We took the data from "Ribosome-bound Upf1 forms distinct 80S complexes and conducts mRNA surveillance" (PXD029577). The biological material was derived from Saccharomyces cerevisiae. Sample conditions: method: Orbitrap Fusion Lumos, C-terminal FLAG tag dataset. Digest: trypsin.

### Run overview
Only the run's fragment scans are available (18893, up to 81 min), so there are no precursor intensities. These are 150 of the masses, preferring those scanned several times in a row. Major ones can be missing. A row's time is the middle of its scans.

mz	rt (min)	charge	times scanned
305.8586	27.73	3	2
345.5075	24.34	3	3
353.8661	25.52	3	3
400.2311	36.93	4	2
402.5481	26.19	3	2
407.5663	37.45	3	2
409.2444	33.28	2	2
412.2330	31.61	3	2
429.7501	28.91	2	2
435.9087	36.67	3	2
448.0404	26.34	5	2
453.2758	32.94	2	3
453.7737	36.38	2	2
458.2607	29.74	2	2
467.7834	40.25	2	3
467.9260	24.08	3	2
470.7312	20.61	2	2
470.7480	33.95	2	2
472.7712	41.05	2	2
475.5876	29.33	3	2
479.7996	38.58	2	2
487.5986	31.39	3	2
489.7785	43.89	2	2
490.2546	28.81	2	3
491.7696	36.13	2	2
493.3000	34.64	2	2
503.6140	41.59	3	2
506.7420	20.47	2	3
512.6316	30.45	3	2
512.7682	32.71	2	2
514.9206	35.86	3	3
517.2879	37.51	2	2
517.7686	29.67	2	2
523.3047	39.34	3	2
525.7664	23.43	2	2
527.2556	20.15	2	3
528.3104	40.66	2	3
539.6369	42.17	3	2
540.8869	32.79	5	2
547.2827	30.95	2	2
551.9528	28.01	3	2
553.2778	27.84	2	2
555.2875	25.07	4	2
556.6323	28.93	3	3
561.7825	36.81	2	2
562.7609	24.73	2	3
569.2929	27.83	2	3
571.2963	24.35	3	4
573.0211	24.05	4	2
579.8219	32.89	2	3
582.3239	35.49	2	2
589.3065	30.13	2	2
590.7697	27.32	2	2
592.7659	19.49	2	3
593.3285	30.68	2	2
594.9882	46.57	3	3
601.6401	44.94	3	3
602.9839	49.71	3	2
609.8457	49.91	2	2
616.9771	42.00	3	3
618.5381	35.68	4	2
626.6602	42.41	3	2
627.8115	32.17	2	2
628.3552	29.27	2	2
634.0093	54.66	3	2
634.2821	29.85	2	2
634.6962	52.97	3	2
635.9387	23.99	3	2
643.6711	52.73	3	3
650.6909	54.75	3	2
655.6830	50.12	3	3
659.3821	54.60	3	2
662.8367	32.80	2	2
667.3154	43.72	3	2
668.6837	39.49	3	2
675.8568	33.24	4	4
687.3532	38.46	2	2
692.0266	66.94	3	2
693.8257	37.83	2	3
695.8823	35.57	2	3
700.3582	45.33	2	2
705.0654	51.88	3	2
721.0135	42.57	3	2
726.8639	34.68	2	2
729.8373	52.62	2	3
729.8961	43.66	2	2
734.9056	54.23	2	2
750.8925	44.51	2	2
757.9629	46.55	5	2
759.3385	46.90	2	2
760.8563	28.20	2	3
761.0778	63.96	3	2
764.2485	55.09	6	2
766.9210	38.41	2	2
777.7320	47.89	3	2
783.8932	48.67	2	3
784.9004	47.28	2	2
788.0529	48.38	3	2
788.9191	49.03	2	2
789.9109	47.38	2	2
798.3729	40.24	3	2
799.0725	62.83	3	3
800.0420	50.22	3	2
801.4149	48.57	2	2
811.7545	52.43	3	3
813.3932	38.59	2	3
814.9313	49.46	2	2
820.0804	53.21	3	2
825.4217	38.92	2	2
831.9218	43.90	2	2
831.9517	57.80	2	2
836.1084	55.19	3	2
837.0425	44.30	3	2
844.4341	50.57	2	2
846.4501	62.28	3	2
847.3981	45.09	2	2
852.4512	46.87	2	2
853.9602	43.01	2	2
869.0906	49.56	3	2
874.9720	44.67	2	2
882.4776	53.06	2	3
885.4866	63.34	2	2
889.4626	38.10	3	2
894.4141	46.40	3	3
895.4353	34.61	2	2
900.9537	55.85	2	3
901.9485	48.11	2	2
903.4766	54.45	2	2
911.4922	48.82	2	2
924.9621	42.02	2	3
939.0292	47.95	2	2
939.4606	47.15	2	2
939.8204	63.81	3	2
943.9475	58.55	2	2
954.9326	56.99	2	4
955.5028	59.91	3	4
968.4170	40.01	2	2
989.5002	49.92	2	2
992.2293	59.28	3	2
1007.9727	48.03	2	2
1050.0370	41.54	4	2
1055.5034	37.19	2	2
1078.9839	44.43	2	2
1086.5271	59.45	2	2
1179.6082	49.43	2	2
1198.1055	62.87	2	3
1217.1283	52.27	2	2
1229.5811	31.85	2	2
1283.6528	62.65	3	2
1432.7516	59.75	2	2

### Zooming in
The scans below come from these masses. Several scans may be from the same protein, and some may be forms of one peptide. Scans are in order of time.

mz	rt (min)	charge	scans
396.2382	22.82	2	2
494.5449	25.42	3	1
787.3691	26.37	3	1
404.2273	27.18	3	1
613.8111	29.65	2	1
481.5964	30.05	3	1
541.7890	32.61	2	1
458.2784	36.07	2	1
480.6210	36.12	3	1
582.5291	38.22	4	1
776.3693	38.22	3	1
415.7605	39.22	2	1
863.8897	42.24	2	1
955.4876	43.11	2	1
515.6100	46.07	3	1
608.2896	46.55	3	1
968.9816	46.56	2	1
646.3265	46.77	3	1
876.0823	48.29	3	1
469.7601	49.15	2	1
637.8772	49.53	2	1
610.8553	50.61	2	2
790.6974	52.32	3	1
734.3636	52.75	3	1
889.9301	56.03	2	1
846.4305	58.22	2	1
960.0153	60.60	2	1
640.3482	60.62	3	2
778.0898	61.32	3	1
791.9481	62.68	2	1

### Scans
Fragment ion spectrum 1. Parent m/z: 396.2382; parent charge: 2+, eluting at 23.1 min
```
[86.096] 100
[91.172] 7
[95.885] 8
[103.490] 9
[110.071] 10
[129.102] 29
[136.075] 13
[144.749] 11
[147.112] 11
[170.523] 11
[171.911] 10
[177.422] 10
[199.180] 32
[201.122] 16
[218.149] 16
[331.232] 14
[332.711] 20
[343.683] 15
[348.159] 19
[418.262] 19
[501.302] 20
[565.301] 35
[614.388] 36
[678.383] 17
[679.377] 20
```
Ion assignments:
y1	147.112
y2	218.149
y3	331.232
y4	418.262
y5	565.301
y6	678.383
y1-H2O	129.102
y2-NH3	201.122
y5-CH4SO	501.302
y6-CH4SO	614.388
a2	199.180
internal LM(+15.99)S	348.159
L/I immonium	86.096
Potential peptides: {"ILM(+15.99)SLAK": "99%"}

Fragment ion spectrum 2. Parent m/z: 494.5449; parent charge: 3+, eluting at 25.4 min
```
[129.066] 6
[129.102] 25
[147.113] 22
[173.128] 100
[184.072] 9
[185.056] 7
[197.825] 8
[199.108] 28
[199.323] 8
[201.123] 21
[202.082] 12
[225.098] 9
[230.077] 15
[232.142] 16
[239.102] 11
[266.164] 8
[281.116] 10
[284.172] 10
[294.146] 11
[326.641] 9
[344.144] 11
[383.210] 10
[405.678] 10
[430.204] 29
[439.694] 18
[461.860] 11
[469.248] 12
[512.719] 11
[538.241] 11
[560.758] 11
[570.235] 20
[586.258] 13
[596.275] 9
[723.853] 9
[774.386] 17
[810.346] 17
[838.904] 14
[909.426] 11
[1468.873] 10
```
Ion assignments:
y1	147.113
y2	294.146
y4	586.258
y6	810.346
y6 2+	405.678
y7	909.426
y8 2+	512.719
y9 2+	570.235
b2	230.077
y1-H2O	129.102
y9-CH4SO 2+	538.241
b8-H2O 2+	439.694
a2	202.082
internal DLD	344.144
Potential peptides: {"NDLDDVSHYEM(+15.99)K": "99%"}

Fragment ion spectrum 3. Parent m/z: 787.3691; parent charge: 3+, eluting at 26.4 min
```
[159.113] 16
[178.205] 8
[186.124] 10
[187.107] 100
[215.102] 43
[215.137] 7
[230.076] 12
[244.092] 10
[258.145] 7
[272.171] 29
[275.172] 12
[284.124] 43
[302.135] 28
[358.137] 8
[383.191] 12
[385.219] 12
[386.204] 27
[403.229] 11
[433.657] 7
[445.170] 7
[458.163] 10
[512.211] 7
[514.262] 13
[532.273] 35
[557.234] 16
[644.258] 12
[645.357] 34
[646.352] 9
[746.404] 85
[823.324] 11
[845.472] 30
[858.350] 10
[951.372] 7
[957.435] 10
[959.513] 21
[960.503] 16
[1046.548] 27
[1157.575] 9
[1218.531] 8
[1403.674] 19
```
Ion assignments:
y2	275.172
y3	403.229
y4	532.273
y5	645.357
y6	746.404
y7	845.472
y8	959.513
y9	1046.548
y12	1403.674
b2	215.102
b3	302.135
b9	957.435
y2-NH3	258.145
y3-H2O	385.219
y3-NH3	386.204
y4-H2O	514.262
y10-NH3	1157.575
b3-H2O	284.124
b4-H2O	383.191
a2	187.107
internal TL	215.137
internal DN	230.076
internal DQ	244.092
internal NDQ	358.137
internal NDQS	445.170
internal DNNN	458.163
Potential peptides: {"DVSVDNNNVNDQSNVTLEQQK": "99%"}

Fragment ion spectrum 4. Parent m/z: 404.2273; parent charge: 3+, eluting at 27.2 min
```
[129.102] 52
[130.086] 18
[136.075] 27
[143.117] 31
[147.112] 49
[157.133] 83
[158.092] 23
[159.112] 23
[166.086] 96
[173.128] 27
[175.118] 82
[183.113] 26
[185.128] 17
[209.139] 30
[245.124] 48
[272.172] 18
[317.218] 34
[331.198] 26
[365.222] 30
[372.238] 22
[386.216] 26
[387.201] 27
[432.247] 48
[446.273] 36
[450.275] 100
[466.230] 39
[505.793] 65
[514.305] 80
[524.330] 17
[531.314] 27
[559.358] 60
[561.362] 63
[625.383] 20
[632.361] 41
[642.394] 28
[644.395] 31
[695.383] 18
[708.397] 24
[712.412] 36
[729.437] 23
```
Ion assignments:
y1	147.112
y3	317.218
y3 2+	159.112
y4	432.247
y5	531.314
y6	632.361
b4	466.230
y1-H2O	129.102
y1-NH3	130.086
Y immonium	136.075
Potential peptides: {"KSSYITVDGIK": "99%"}

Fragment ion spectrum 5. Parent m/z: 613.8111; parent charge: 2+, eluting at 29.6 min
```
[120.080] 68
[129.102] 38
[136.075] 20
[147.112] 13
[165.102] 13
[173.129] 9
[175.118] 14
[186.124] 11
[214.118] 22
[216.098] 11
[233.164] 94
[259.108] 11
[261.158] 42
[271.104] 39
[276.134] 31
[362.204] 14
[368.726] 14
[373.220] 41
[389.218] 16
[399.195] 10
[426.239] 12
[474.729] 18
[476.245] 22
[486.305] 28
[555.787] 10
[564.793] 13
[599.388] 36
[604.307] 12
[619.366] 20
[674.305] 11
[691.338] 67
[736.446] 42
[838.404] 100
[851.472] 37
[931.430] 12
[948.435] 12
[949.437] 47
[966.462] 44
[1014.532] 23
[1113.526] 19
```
Ion assignments:
y1	147.112
y3	362.204
y4	476.245
y5	604.307
y6	691.338
y7	838.404
y9	1113.526
b2	261.158
b3	389.218
b8	966.462
y1-H2O	129.102
y6-NH3	674.305
y8-H2O	948.435
y8-H2O 2+	474.729
b8-NH3	949.437
a2	233.164
internal SQ	216.098
internal FQ	276.134
F immonium	120.080
Potential peptides: {"IFQFSQNTNK": "99%"}

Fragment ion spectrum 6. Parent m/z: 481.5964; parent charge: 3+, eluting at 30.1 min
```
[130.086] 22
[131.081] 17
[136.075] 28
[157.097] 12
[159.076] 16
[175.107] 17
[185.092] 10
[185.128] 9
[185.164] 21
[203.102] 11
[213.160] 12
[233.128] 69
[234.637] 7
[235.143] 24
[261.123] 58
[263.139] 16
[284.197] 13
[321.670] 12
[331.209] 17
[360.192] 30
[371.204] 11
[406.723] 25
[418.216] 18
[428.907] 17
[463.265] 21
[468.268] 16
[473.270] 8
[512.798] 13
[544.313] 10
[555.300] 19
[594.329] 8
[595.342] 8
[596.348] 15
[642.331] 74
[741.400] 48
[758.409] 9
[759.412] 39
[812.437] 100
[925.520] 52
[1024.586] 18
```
Ion assignments:
y3	331.209
y4	468.268
y4 2+	234.637
y5	555.300
y6	642.331
y6 2+	321.670
y7	741.400
y7 2+	371.204
y8	812.437
y8 2+	406.723
y9	925.520
y9 2+	463.265
y10	1024.586
y10 2+	512.798
y11 2+	594.329
y12 3+	428.907
b2	159.076
a2	131.081
internal GV	157.097
internal SP	185.092
internal IA	185.128
internal VI-CO	185.164
internal VI	213.160
internal PY-CO	233.128
internal YV-CO	235.143
internal PY	261.123
internal YV	263.139
internal VIA	284.197
internal PYV	360.192
internal PYVIA	544.313
Y immonium	136.075
Potential peptides: {"ASPYVIAVSSHGVR": "99%"}

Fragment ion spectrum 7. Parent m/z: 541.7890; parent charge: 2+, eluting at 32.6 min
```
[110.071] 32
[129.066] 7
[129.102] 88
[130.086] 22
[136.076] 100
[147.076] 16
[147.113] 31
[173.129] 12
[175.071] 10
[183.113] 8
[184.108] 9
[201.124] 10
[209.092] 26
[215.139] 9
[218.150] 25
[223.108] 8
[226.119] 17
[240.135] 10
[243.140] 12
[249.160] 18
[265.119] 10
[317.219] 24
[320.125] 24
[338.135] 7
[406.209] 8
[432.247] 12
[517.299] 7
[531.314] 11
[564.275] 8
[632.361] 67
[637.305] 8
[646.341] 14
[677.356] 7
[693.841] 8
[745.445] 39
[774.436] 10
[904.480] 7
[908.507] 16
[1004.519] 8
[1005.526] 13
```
Relative to scan 4, this peptide measures about 128.10 Da lighter. Recurring here: that scan's y1, y3, y4, y5 and y6. Shifted by that mass: that scan's b4 to 338.135 (b3 here).
Ion assignments:
y1	147.113
y3	317.219
y4	432.247
y5	531.314
y6	632.361
y7	745.445
y8	908.507
b2	175.071
b3	338.135
y1-H2O	129.102
y1-NH3	130.086
b3-H2O	320.125
a2	147.076
internal TV-CO	173.129
internal TV-H2O	183.113
internal TV	201.124
internal IT	215.139
Y immonium	136.076
Potential peptides: {"SSYITVDGIK": "99%"}
Looks chimeric with: INKYESSPSHIELVVTEKEEAVAK (5+, m/z 540.89): y2 218.150, y5 517.299, y6 646.341, y7 774.436, y9 1004.519

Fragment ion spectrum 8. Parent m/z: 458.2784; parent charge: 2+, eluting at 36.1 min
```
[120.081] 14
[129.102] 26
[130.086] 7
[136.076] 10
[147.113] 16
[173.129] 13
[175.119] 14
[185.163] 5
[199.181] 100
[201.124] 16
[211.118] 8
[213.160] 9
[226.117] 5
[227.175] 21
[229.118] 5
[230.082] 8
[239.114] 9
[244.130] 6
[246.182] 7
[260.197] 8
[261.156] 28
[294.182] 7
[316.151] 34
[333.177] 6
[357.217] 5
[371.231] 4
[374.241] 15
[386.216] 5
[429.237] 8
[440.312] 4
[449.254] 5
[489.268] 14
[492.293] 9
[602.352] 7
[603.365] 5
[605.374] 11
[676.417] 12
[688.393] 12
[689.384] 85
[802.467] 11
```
Ion assignments:
y1	147.113
y2	261.156
y3	374.241
y4	489.268
y5	602.352
y6	689.384
y7	802.467
b2	227.175
y1-H2O	129.102
y1-NH3	130.086
y2-NH3	244.130
y3-NH3	357.217
a2	199.181
internal IS-CO	173.129
internal IS	201.124
internal LD	229.118
internal SLD	316.151
internal ISLD	429.237
Potential peptides: {"LISLDLNK": "99%"}

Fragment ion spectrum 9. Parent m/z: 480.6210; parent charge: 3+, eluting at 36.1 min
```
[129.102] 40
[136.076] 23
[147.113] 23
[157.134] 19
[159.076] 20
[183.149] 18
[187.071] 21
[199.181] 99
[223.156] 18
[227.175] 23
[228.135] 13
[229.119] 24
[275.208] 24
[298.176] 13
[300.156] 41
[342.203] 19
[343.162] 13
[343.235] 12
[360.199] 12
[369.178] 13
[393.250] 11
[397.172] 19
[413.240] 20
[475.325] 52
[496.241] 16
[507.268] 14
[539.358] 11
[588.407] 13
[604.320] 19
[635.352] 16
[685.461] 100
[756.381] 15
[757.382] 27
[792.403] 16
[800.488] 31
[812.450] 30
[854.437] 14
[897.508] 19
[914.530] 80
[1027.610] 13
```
Ion assignments:
y1	147.113
y2	275.208
y4	475.325
y5	588.407
y6	685.461
y6 2+	343.235
y7	800.488
y8	914.530
y9	1027.610
b2	227.175
b3	342.203
b4	413.240
y1-H2O	129.102
y8-NH3	897.508
a2	199.181
internal DA-CO	159.076
internal DA	187.071
internal IN	228.135
internal LD	229.119
internal PIS	298.176
internal LDA	300.156
internal IND	343.162
internal PISIK	539.358
Potential peptides: {"LLDAINDPISIKK": "99%"}

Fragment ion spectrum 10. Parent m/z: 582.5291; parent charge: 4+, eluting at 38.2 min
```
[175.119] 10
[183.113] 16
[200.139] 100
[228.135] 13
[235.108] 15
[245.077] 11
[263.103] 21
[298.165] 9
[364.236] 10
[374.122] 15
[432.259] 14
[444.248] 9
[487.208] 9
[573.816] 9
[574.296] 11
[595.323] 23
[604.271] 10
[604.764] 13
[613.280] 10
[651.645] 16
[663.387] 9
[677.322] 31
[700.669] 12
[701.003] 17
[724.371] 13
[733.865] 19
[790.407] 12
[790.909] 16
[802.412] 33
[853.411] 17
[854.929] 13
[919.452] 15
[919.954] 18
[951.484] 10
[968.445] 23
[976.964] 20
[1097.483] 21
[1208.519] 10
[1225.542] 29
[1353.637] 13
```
Ion assignments:
y1	175.119
y3	432.259
y4	595.323
y4 2+	298.165
y5	724.371
y6	853.411
y7	968.445
y8	1097.483
y9	1225.542
y9 2+	613.280
y10	1353.637
y10 2+	677.322
y11 2+	733.865
y12 2+	790.407
y13 2+	854.929
y14 2+	919.452
y15 2+	976.964
y15 3+	651.645
y16 3+	700.669
b2	228.135
y9-NH3	1208.519
y9-H2O 2+	604.271
y9-NH3 2+	604.764
a2	200.139
internal FD-CO	235.108
internal DE	245.077
internal FD	263.103
internal DEE	374.122
internal DEEL	487.208
y16 3+ isotope	701.003
y12 2+ isotope	790.909
y14 2+ isotope	919.954
Potential peptides: {"NIFDEELLKQEDEEYKER": "99%"}

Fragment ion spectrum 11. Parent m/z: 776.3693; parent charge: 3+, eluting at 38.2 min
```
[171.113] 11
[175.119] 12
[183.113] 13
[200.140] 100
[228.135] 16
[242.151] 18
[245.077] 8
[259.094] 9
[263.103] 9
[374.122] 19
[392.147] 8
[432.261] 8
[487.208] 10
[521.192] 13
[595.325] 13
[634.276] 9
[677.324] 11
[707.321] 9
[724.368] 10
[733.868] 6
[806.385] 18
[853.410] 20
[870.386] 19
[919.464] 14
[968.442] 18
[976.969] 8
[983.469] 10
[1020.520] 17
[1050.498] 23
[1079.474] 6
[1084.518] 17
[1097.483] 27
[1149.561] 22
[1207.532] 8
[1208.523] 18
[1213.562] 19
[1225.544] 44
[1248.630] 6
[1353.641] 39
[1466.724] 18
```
The same neutral mass as scan 10, at another charge and at about the same time. The peaks in common include that scan's y6, y7, y8, y9, y10, y10 2+, y11 2+ and y15 2+.
Ion assignments:
y1	175.119
y3	432.261
y4	595.325
y5	724.368
y6	853.410
y7	968.442
y8	1097.483
y9	1225.544
y10	1353.641
y10 2+	677.324
y11	1466.724
y11 2+	733.868
y15 2+	976.969
y16 2+	1050.498
b2	228.135
y8-H2O	1079.474
y9-H2O	1207.532
y9-NH3	1208.523
a2	200.140
internal DE	245.077
internal EE	259.094
internal FD	263.103
internal DEE	374.122
internal FDE	392.147
internal DEEL	487.208
internal FDEE	521.192
Potential peptides: {"NIFDEELLKQEDEEYKER": "99%"}

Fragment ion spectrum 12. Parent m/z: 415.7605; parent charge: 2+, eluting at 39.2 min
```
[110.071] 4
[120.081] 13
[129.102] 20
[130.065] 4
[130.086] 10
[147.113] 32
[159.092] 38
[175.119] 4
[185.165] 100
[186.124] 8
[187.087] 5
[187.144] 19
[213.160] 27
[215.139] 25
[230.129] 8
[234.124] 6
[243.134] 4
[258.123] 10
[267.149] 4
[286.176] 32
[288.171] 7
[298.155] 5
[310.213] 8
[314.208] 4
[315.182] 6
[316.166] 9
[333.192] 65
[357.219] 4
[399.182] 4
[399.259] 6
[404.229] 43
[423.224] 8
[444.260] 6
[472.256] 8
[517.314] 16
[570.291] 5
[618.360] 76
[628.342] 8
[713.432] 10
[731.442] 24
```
Ion assignments:
y1	147.113
y2	333.192
y3	404.229
y4	517.314
y5	618.360
y6	731.442
b2	213.160
b3	314.208
y1-H2O	129.102
y1-NH3	130.086
y2-H2O	315.182
y2-NH3	316.166
y6-H2O	713.432
y6-H2O 2+	357.219
a2	185.165
internal LT-CO	187.144
internal LT	215.139
internal AW-CO	230.129
internal AW	258.123
internal TLA	286.176
internal LTLA	399.259
internal TLAW	472.256
W immonium	159.092
Potential peptides: {"VLTLAWK": "99%"}

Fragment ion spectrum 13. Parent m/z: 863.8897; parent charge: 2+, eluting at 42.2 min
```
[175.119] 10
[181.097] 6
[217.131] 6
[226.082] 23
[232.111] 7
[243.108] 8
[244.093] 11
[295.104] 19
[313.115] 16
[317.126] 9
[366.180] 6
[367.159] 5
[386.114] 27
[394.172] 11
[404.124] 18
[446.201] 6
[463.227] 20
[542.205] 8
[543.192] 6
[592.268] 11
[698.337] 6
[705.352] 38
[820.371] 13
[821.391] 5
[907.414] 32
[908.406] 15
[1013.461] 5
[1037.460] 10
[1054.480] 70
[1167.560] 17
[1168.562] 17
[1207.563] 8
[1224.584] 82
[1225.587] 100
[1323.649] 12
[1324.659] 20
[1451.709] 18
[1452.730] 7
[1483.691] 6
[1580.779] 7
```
Ion assignments:
y1	175.119
y4	463.227
y5	592.268
y6	705.352
y9	1054.480
y10	1167.560
y11	1224.584
y12	1323.649
y13	1483.691
b2	244.093
b3	404.124
b7	820.371
y4-NH3	446.201
y9-NH3	1037.460
y11-NH3	1207.563
b2-H2O	226.082
b3-H2O	386.114
b5-H2O	542.205
b5-NH3	543.192
internal C(+57.02)VG	317.126
y10 isotope	1168.562
y11 isotope	1225.587
Potential peptides: {"ENC(+57.02)VGIFSDIENSSR": "99%"}

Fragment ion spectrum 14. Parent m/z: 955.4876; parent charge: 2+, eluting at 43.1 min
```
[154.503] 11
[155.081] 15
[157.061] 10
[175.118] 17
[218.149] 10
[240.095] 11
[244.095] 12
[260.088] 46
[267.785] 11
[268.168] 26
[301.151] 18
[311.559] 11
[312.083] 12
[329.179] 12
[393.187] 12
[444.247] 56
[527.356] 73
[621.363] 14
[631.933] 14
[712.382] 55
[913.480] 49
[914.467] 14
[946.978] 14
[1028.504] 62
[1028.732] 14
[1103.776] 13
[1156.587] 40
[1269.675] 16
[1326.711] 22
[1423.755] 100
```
Ion assignments:
y1	175.118
y5	621.363
y7	913.480
y8	1028.504
y9	1156.587
y10	1269.675
y11	1326.711
y12	1423.755
y12 2+	712.382
b3	260.088
p-NH3 2+	946.978
internal PG	155.081
internal PGL	268.168
Potential peptides: {"SGDLNPGLKDYEVSFLR": "99%"}

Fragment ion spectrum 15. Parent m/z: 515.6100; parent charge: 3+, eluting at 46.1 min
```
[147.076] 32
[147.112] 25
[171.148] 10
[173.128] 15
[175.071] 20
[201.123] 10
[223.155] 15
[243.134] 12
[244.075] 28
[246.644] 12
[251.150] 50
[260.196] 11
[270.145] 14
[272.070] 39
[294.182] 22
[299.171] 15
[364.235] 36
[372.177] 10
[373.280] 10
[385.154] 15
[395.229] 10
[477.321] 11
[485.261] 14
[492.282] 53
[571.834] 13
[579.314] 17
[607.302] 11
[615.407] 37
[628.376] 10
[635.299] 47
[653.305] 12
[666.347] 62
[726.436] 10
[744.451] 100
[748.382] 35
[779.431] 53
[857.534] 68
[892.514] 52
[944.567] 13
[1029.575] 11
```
Ion assignments:
y1	147.112
y2	294.182
y3	395.229
y4	492.282
y4 2+	246.644
y5	579.314
y6	666.347
y7	779.431
y8	892.514
y9	1029.575
y10 2+	571.834
y11 2+	628.376
b5	653.305
b2-H2O	272.070
b3-H2O	385.154
b5-H2O	635.299
b6-H2O	748.382
internal LS-CO	173.128
internal LS	201.123
internal LH-CO	223.155
internal LH	251.150
internal LLH	364.235
internal LLHL	477.321
Potential peptides: {"EC(+57.02)LLHLLSSPTFK": "99%"}
Looks chimeric with: SSLEELLLK (2+, m/z 516.30): b2 175.071, y2 260.196, y3 373.280, y5 615.407, y6 744.451, y7 857.534, y8 944.567

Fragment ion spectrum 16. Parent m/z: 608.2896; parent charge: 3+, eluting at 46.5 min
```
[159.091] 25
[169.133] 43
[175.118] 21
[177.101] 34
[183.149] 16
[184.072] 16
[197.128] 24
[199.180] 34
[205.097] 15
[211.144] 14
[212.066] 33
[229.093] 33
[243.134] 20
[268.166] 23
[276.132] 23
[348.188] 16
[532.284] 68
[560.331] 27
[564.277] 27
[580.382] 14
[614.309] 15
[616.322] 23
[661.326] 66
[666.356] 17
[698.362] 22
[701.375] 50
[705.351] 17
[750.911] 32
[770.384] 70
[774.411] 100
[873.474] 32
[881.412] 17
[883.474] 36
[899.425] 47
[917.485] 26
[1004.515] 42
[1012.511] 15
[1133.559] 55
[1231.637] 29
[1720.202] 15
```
Ion assignments:
y1	175.118
y5	532.284
y6	661.326
y7	774.411
y8	873.474
y9	1004.515
y10	1133.559
b2	229.093
b2-NH3	212.066
W immonium	159.091
Potential peptides: {"NNWFQEMVIEGGKDR": "99%"}

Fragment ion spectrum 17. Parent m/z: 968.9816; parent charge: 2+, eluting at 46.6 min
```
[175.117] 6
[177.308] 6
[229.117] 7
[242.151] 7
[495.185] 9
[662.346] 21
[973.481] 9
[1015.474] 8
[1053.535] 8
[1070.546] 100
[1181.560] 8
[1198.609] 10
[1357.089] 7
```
Ion assignments:
y1	175.117
y6	662.346
y9	973.481
y10	1070.546
y11	1198.609
b2	229.117
y10-NH3	1053.535
y11-NH3	1181.560
internal LQ	242.151
Potential peptides: {"LDYSFLQPPVDTASEVR": "90%"}

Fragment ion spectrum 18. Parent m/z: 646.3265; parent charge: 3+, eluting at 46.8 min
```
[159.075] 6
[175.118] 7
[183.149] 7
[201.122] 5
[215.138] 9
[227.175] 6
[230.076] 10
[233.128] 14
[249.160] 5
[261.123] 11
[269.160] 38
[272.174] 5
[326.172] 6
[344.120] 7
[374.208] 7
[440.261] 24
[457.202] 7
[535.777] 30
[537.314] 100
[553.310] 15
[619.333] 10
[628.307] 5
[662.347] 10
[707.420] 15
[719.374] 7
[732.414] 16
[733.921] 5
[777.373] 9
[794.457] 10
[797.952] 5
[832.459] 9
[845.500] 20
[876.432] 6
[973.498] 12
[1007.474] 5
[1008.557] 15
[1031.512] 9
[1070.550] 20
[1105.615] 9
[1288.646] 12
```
Same neutral mass as scan 17, at another charge and at about the same time. The peaks in common include that scan's y1, y6, y9 and y10.
Ion assignments:
y1	175.118
y6	662.347
y7	777.373
y8	876.432
y9	973.498
y10	1070.550
y10 2+	535.777
a2	201.122
Potential peptides: {"LDYSFLQPPVDTASEVR": "90%"}

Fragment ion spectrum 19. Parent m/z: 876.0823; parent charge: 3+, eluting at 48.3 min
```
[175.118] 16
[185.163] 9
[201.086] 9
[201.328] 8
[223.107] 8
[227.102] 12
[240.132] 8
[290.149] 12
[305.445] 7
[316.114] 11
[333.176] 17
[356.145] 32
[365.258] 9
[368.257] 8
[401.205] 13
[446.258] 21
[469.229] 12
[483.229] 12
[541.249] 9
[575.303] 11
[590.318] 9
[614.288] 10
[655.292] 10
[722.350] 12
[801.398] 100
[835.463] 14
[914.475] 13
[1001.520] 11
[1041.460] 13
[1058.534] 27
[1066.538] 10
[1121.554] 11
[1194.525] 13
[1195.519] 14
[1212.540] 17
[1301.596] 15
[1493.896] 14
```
Ion assignments:
y3	333.176
y4	446.258
y5	575.303
y7	801.398
y7 2+	401.205
y8	914.475
y9	1001.520
y10	1058.534
y13	1301.596
b10	1212.540
y12-NH3 2+	614.288
b2-NH3	240.132
b4-NH3	483.229
b10-H2O	1194.525
b10-NH3	1195.519
internal AE	201.086
internal PE	227.102
internal AED	316.114
internal PEE	356.145
internal IPEE	469.229
internal PEELGE	655.292
Potential peptides: {"QKGWSYFAEDIGDAGSIPEELGEK": "90%"}

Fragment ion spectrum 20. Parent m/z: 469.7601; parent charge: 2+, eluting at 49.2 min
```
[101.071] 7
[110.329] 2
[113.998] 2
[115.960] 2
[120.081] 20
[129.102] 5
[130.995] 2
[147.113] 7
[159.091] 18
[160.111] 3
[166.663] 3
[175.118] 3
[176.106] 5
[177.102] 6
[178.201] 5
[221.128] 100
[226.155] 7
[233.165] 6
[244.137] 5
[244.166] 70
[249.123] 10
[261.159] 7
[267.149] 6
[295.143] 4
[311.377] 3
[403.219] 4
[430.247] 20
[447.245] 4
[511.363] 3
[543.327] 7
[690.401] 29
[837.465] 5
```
Ion assignments:
y1	147.113
y2	244.166
y3	430.247
y4	543.327
y5	690.401
y6	837.465
b2	249.123
y1-H2O	129.102
y2-H2O	226.155
a2	221.128
internal FL-CO	233.165
internal FL	261.159
internal FF-CO	267.149
internal FF	295.143
F immonium	120.081
W immonium	159.091
Potential peptides: {"TFFLWPK": "99%"}

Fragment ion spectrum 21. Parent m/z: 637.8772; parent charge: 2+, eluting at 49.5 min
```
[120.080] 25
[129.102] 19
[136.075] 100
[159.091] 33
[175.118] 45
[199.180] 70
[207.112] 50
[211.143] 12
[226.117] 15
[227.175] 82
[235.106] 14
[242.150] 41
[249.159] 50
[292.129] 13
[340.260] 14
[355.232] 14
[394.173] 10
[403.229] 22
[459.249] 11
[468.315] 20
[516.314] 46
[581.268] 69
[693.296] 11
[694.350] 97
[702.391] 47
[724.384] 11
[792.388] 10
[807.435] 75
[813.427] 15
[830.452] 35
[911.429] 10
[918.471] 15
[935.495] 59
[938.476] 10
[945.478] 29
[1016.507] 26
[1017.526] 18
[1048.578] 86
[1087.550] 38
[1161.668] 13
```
Ion assignments:
y1	175.118
y5	581.268
y6	694.350
y7	807.435
y8	935.495
y9	1048.578
y10	1161.668
b2	227.175
b3	340.260
b4	468.315
y8-NH3	918.471
y8-H2O 2+	459.249
a2	199.180
internal LQ	242.150
internal LLQ	355.232
Y immonium	136.075
Potential peptides: {"ILLQILGYGER": "99%"}
Looks chimeric with: SFGAAGGYIAADQWIIDR (3+, m/z 637.65): b2 235.106, b3 292.129, y3 403.229, y4 516.314, y5 702.391, y6 830.452, y7 945.478, y9 1087.550

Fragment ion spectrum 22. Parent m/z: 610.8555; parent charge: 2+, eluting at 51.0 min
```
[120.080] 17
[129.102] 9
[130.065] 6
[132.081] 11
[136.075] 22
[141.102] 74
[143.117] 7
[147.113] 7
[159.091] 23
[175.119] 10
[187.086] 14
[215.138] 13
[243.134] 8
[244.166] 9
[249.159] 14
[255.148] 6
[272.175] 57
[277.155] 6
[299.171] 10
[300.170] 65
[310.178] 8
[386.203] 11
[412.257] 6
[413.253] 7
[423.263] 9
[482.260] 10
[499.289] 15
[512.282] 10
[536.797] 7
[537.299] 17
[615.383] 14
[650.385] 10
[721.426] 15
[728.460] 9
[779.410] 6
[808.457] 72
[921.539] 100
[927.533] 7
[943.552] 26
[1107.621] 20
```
Ion assignments:
y1	147.113
y2	310.178
y3	423.263
y4	537.299
y5	650.385
y6	721.426
y7	808.457
y8	921.539
y9	1107.621
b2	300.170
b3	413.253
y1-H2O	129.102
a2	272.175
internal LY-CO	249.159
internal LY	277.155
internal ALN	299.171
internal SALN	386.203
internal ALNL	412.257
Y immonium	136.075
W immonium	159.091
Potential peptides: {"IWLSALNLYK": "99%"}

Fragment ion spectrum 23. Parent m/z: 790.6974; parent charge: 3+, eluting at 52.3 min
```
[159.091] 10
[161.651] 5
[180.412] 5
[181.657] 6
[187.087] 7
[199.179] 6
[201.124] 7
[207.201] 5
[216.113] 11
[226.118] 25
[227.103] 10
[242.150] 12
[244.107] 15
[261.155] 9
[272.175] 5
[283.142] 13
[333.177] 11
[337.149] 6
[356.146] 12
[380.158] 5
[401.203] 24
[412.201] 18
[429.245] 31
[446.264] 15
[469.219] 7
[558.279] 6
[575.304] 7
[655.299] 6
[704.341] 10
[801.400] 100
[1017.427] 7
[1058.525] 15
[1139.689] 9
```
Compared with scan 19, the neutral mass is about 256.15 Da lighter. Shared peaks include scan 19's y3, y4, y5, y7, y7 2+ and y10.
Ion assignments:
y3	333.177
y4	446.264
y5	575.304
y6	704.341
y7	801.400
y7 2+	401.203
y10	1058.525
b2	244.107
y5-NH3	558.279
a2	216.113
internal SI	201.124
internal PE	227.103
internal PEE	356.146
W immonium	159.091
Potential peptides: {"GWSYFAEDIGDAGSIPEELGEK": "90%"}

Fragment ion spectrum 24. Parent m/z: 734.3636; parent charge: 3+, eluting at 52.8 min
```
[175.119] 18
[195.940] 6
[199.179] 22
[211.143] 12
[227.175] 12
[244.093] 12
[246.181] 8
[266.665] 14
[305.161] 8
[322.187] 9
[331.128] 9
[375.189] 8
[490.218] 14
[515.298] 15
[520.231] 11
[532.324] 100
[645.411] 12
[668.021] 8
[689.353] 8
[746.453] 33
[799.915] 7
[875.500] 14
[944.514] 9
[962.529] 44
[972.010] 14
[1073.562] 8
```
Ion assignments:
y1	175.119
y2	322.187
y4	532.324
y4 2+	266.665
y5	645.411
y6	746.453
y7	875.500
y8	962.529
b2	227.175
y2-NH3	305.161
y4-NH3	515.298
y8-H2O	944.514
y9-H2O	1073.562
a2	199.179
internal IP	211.143
internal EN	244.093
Potential peptides: {"ILENYSENFESETIPLFR": "90%"}

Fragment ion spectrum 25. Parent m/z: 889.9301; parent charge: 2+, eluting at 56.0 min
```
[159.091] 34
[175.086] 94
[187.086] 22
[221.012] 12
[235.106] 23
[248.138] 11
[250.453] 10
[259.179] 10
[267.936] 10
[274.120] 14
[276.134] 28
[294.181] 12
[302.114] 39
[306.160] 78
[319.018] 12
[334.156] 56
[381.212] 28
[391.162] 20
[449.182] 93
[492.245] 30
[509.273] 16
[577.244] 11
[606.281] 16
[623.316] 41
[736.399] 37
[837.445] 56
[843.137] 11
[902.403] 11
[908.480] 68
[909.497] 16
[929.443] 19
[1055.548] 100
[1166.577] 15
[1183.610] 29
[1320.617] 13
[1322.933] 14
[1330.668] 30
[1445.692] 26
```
Ion assignments:
y2	294.181
y3	381.212
y4	509.273
y5	623.316
y6	736.399
y7	837.445
y8	908.480
y9	1055.548
y10	1183.610
y11	1330.668
y12	1445.692
b2	334.156
b3	449.182
y4-NH3	492.245
y5-NH3	606.281
y10-NH3	1166.577
a2	306.160
internal SF	235.106
internal FQ-CO	248.138
internal WD-CO	274.120
internal FQ	276.134
internal WD	302.114
internal DFQ	391.162
internal WDFQ	577.244
W immonium	159.091
Potential peptides: {"FWDFQFATLNQSFK": "99%"}

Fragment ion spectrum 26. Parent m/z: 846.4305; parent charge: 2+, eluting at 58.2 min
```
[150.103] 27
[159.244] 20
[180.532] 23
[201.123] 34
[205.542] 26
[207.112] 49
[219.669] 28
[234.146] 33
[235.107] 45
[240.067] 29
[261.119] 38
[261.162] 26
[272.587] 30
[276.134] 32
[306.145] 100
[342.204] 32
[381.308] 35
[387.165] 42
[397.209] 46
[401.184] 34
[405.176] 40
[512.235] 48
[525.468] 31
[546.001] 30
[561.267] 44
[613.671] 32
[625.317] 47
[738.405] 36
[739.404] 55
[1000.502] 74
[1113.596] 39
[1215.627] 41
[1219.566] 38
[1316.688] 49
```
Ion assignments:
y2	234.146
y3	397.209
y4	512.235
y5	625.317
y6	738.405
y8	1000.502
y9	1113.596
b3	306.145
b6-H2O	561.267
internal DIL	342.204
Potential peptides: {"AAYATTLFDILDYSK": "98%"}

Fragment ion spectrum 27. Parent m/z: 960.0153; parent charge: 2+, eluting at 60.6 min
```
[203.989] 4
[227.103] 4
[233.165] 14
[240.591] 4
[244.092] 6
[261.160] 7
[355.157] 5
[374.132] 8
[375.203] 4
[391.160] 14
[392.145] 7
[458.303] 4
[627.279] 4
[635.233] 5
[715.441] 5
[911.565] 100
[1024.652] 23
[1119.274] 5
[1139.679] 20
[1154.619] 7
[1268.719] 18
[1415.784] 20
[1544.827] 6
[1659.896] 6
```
Ion assignments:
y4	458.303
y7	715.441
y9	911.565
y10	1024.652
y11	1139.679
y12	1268.719
y13	1415.784
y14	1544.827
b2	261.160
b3	375.203
a2	233.165
internal NE	244.092
internal FED-H2O	374.132
internal FNE	391.160
internal FED	392.145
Potential peptides: {"IFNEFEDIPVASVLGIR": "99%"}

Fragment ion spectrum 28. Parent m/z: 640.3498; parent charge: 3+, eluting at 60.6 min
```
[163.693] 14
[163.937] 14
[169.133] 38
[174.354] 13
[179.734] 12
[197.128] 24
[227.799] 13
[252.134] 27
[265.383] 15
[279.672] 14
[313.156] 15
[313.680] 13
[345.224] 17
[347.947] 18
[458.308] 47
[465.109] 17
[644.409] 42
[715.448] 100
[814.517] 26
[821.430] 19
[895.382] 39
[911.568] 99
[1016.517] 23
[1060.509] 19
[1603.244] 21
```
Same neutral mass as scan 27, in a different charge state and at about the same time. The peaks in common include that scan's y4, y7 and y9.
Ion assignments:
y3	345.224
y4	458.308
y6	644.409
y7	715.448
y8	814.517
y9	911.568
b7	895.382
y15-NH3 2+	821.430
internal PV-CO	169.133
internal PV	197.128
Potential peptides: {"IFNEFEDIPVASVLGIR": "90%"}

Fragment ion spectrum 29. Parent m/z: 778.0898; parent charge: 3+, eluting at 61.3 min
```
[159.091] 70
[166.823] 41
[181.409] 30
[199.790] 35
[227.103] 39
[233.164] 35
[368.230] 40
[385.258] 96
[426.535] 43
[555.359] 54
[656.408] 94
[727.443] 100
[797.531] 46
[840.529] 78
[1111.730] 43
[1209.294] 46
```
Ion assignments:
y3	385.258
y5	555.359
y6	656.408
y7	727.443
y8	840.529
y3-NH3	368.230
a2	233.164
W immonium	159.091
Potential peptides: {"LFSIGGSTVVTEWDLATGLPLR": "60%", "something unlisted": "40%"}

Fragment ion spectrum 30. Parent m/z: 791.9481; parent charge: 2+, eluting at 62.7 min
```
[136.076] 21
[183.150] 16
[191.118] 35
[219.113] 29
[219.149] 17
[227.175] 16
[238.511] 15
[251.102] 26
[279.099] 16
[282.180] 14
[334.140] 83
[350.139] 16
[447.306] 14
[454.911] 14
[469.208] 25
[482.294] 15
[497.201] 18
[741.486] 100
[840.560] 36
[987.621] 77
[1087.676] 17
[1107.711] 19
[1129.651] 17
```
Ion assignments:
y7	741.486
y8	840.560
y9	987.621
b2	219.113
b3	334.140
b4	497.201
a2	191.118
a4	469.208
internal LL	227.175
internal DY-CO	251.102
internal DY	279.099
internal PIA	282.180
internal PIASL	482.294
Y immonium	136.076
Potential peptides: {"FADYVFVPIASLLK": "90%"}

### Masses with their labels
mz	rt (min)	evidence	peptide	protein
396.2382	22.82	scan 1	ILM(+15.99)SLAK	GNP1
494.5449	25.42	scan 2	NDLDDVSHYEM(+15.99)K	GNP1
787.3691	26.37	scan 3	DVSVDNNNVNDQSNVTLEQQK	NOT3
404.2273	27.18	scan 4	KSSYITVDGIK	GNP1
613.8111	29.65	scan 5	IFQFSQNTNK	UTP4
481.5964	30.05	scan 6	ASPYVIAVSSHGVR	GNP1
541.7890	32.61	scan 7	SSYITVDGIK	GNP1
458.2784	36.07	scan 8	LISLDLNK	IES1
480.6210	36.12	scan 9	LLDAINDPISIKK	URB2
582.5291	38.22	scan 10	NIFDEELLKQEDEEYKER	GNP1
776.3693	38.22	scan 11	NIFDEELLKQEDEEYKER	GNP1
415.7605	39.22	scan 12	VLTLAWK	UTP4
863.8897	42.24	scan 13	ENC(+57.02)VGIFSDIENSSR	UTP4
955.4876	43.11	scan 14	SGDLNPGLKDYEVSFLR	RCL1
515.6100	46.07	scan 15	EC(+57.02)LLHLLSSPTFK	URB2
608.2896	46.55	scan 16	NNWFQEMVIEGGKDR	UTP4
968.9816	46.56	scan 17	LDYSFLQPPVDTASEVR	NOT3
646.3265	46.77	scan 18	LDYSFLQPPVDTASEVR	NOT3
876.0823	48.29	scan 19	QKGWSYFAEDIGDAGSIPEELGEK	RCL1
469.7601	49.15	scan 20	TFFLWPK	URB2
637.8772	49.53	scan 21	ILLQILGYGER	TTI1
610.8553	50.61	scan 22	IWLSALNLYK	ERG7
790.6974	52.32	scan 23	GWSYFAEDIGDAGSIPEELGEK	RCL1
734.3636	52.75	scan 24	ILENYSENFESETIPLFR	URB2
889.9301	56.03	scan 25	FWDFQFATLNQSFK	UTP4
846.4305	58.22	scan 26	AAYATTLFDILDYSK	IES1
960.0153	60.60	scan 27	IFNEFEDIPVASVLGIR	IES1
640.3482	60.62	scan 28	IFNEFEDIPVASVLGIR	IES1
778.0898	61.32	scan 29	LFSIGGSTVVTEWDLATGLPLR (uncertain)	UTP4, if the peptide is right
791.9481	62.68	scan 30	FADYVFVPIASLLK	TTI1

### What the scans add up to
- Scans 1, 2, 4, 6, 7, 10 and 11: 6 peptides of High-affinity glutamine permease (GNP1, P48813). These scans cover residues 23-34, 122-132, 418-431, 459-465 and 631-648 of its 663 residues.
- Scans 3, 17 and 18: 2 peptides of General negative regulator of transcription subunit 3 (NOT3, P06102). These scans cover residues 779-816 of its 836 residues.
- Scans 5, 12, 13, 16 and 25: 5 peptides of U3 small nucleolar RNA-associated protein 4 (UTP4, Q06679). These scans cover residues 83-97, 190-196, 264-277, 304-313 and 631-645 of its 776 residues. Scan 29 may belong here too.
- Scans 8, 26, 27 and 28: 3 peptides of Ino eighty subunit 1 (IES1, P43579). These scans cover residues 375-389, 584-591 and 626-642 of its 692 residues.
- Scans 9, 15, 20 and 24: 4 peptides of Nucleolar pre-ribosomal-associated protein 2 (URB2, P47108). These scans cover residues 81-93, 107-113, 663-675 and 785-802 of its 1174 residues.
- Scans 14, 19 and 23: 3 peptides of rRNA processing protein RCL1 (RCL1, Q08096). These scans cover residues 38-54 and 251-274 of its 367 residues.
- Scans 21 and 30: 2 peptides of TEL2-interacting protein 1 (TTI1, P36097). These scans cover residues 59-72 and 850-860 of its 1038 residues.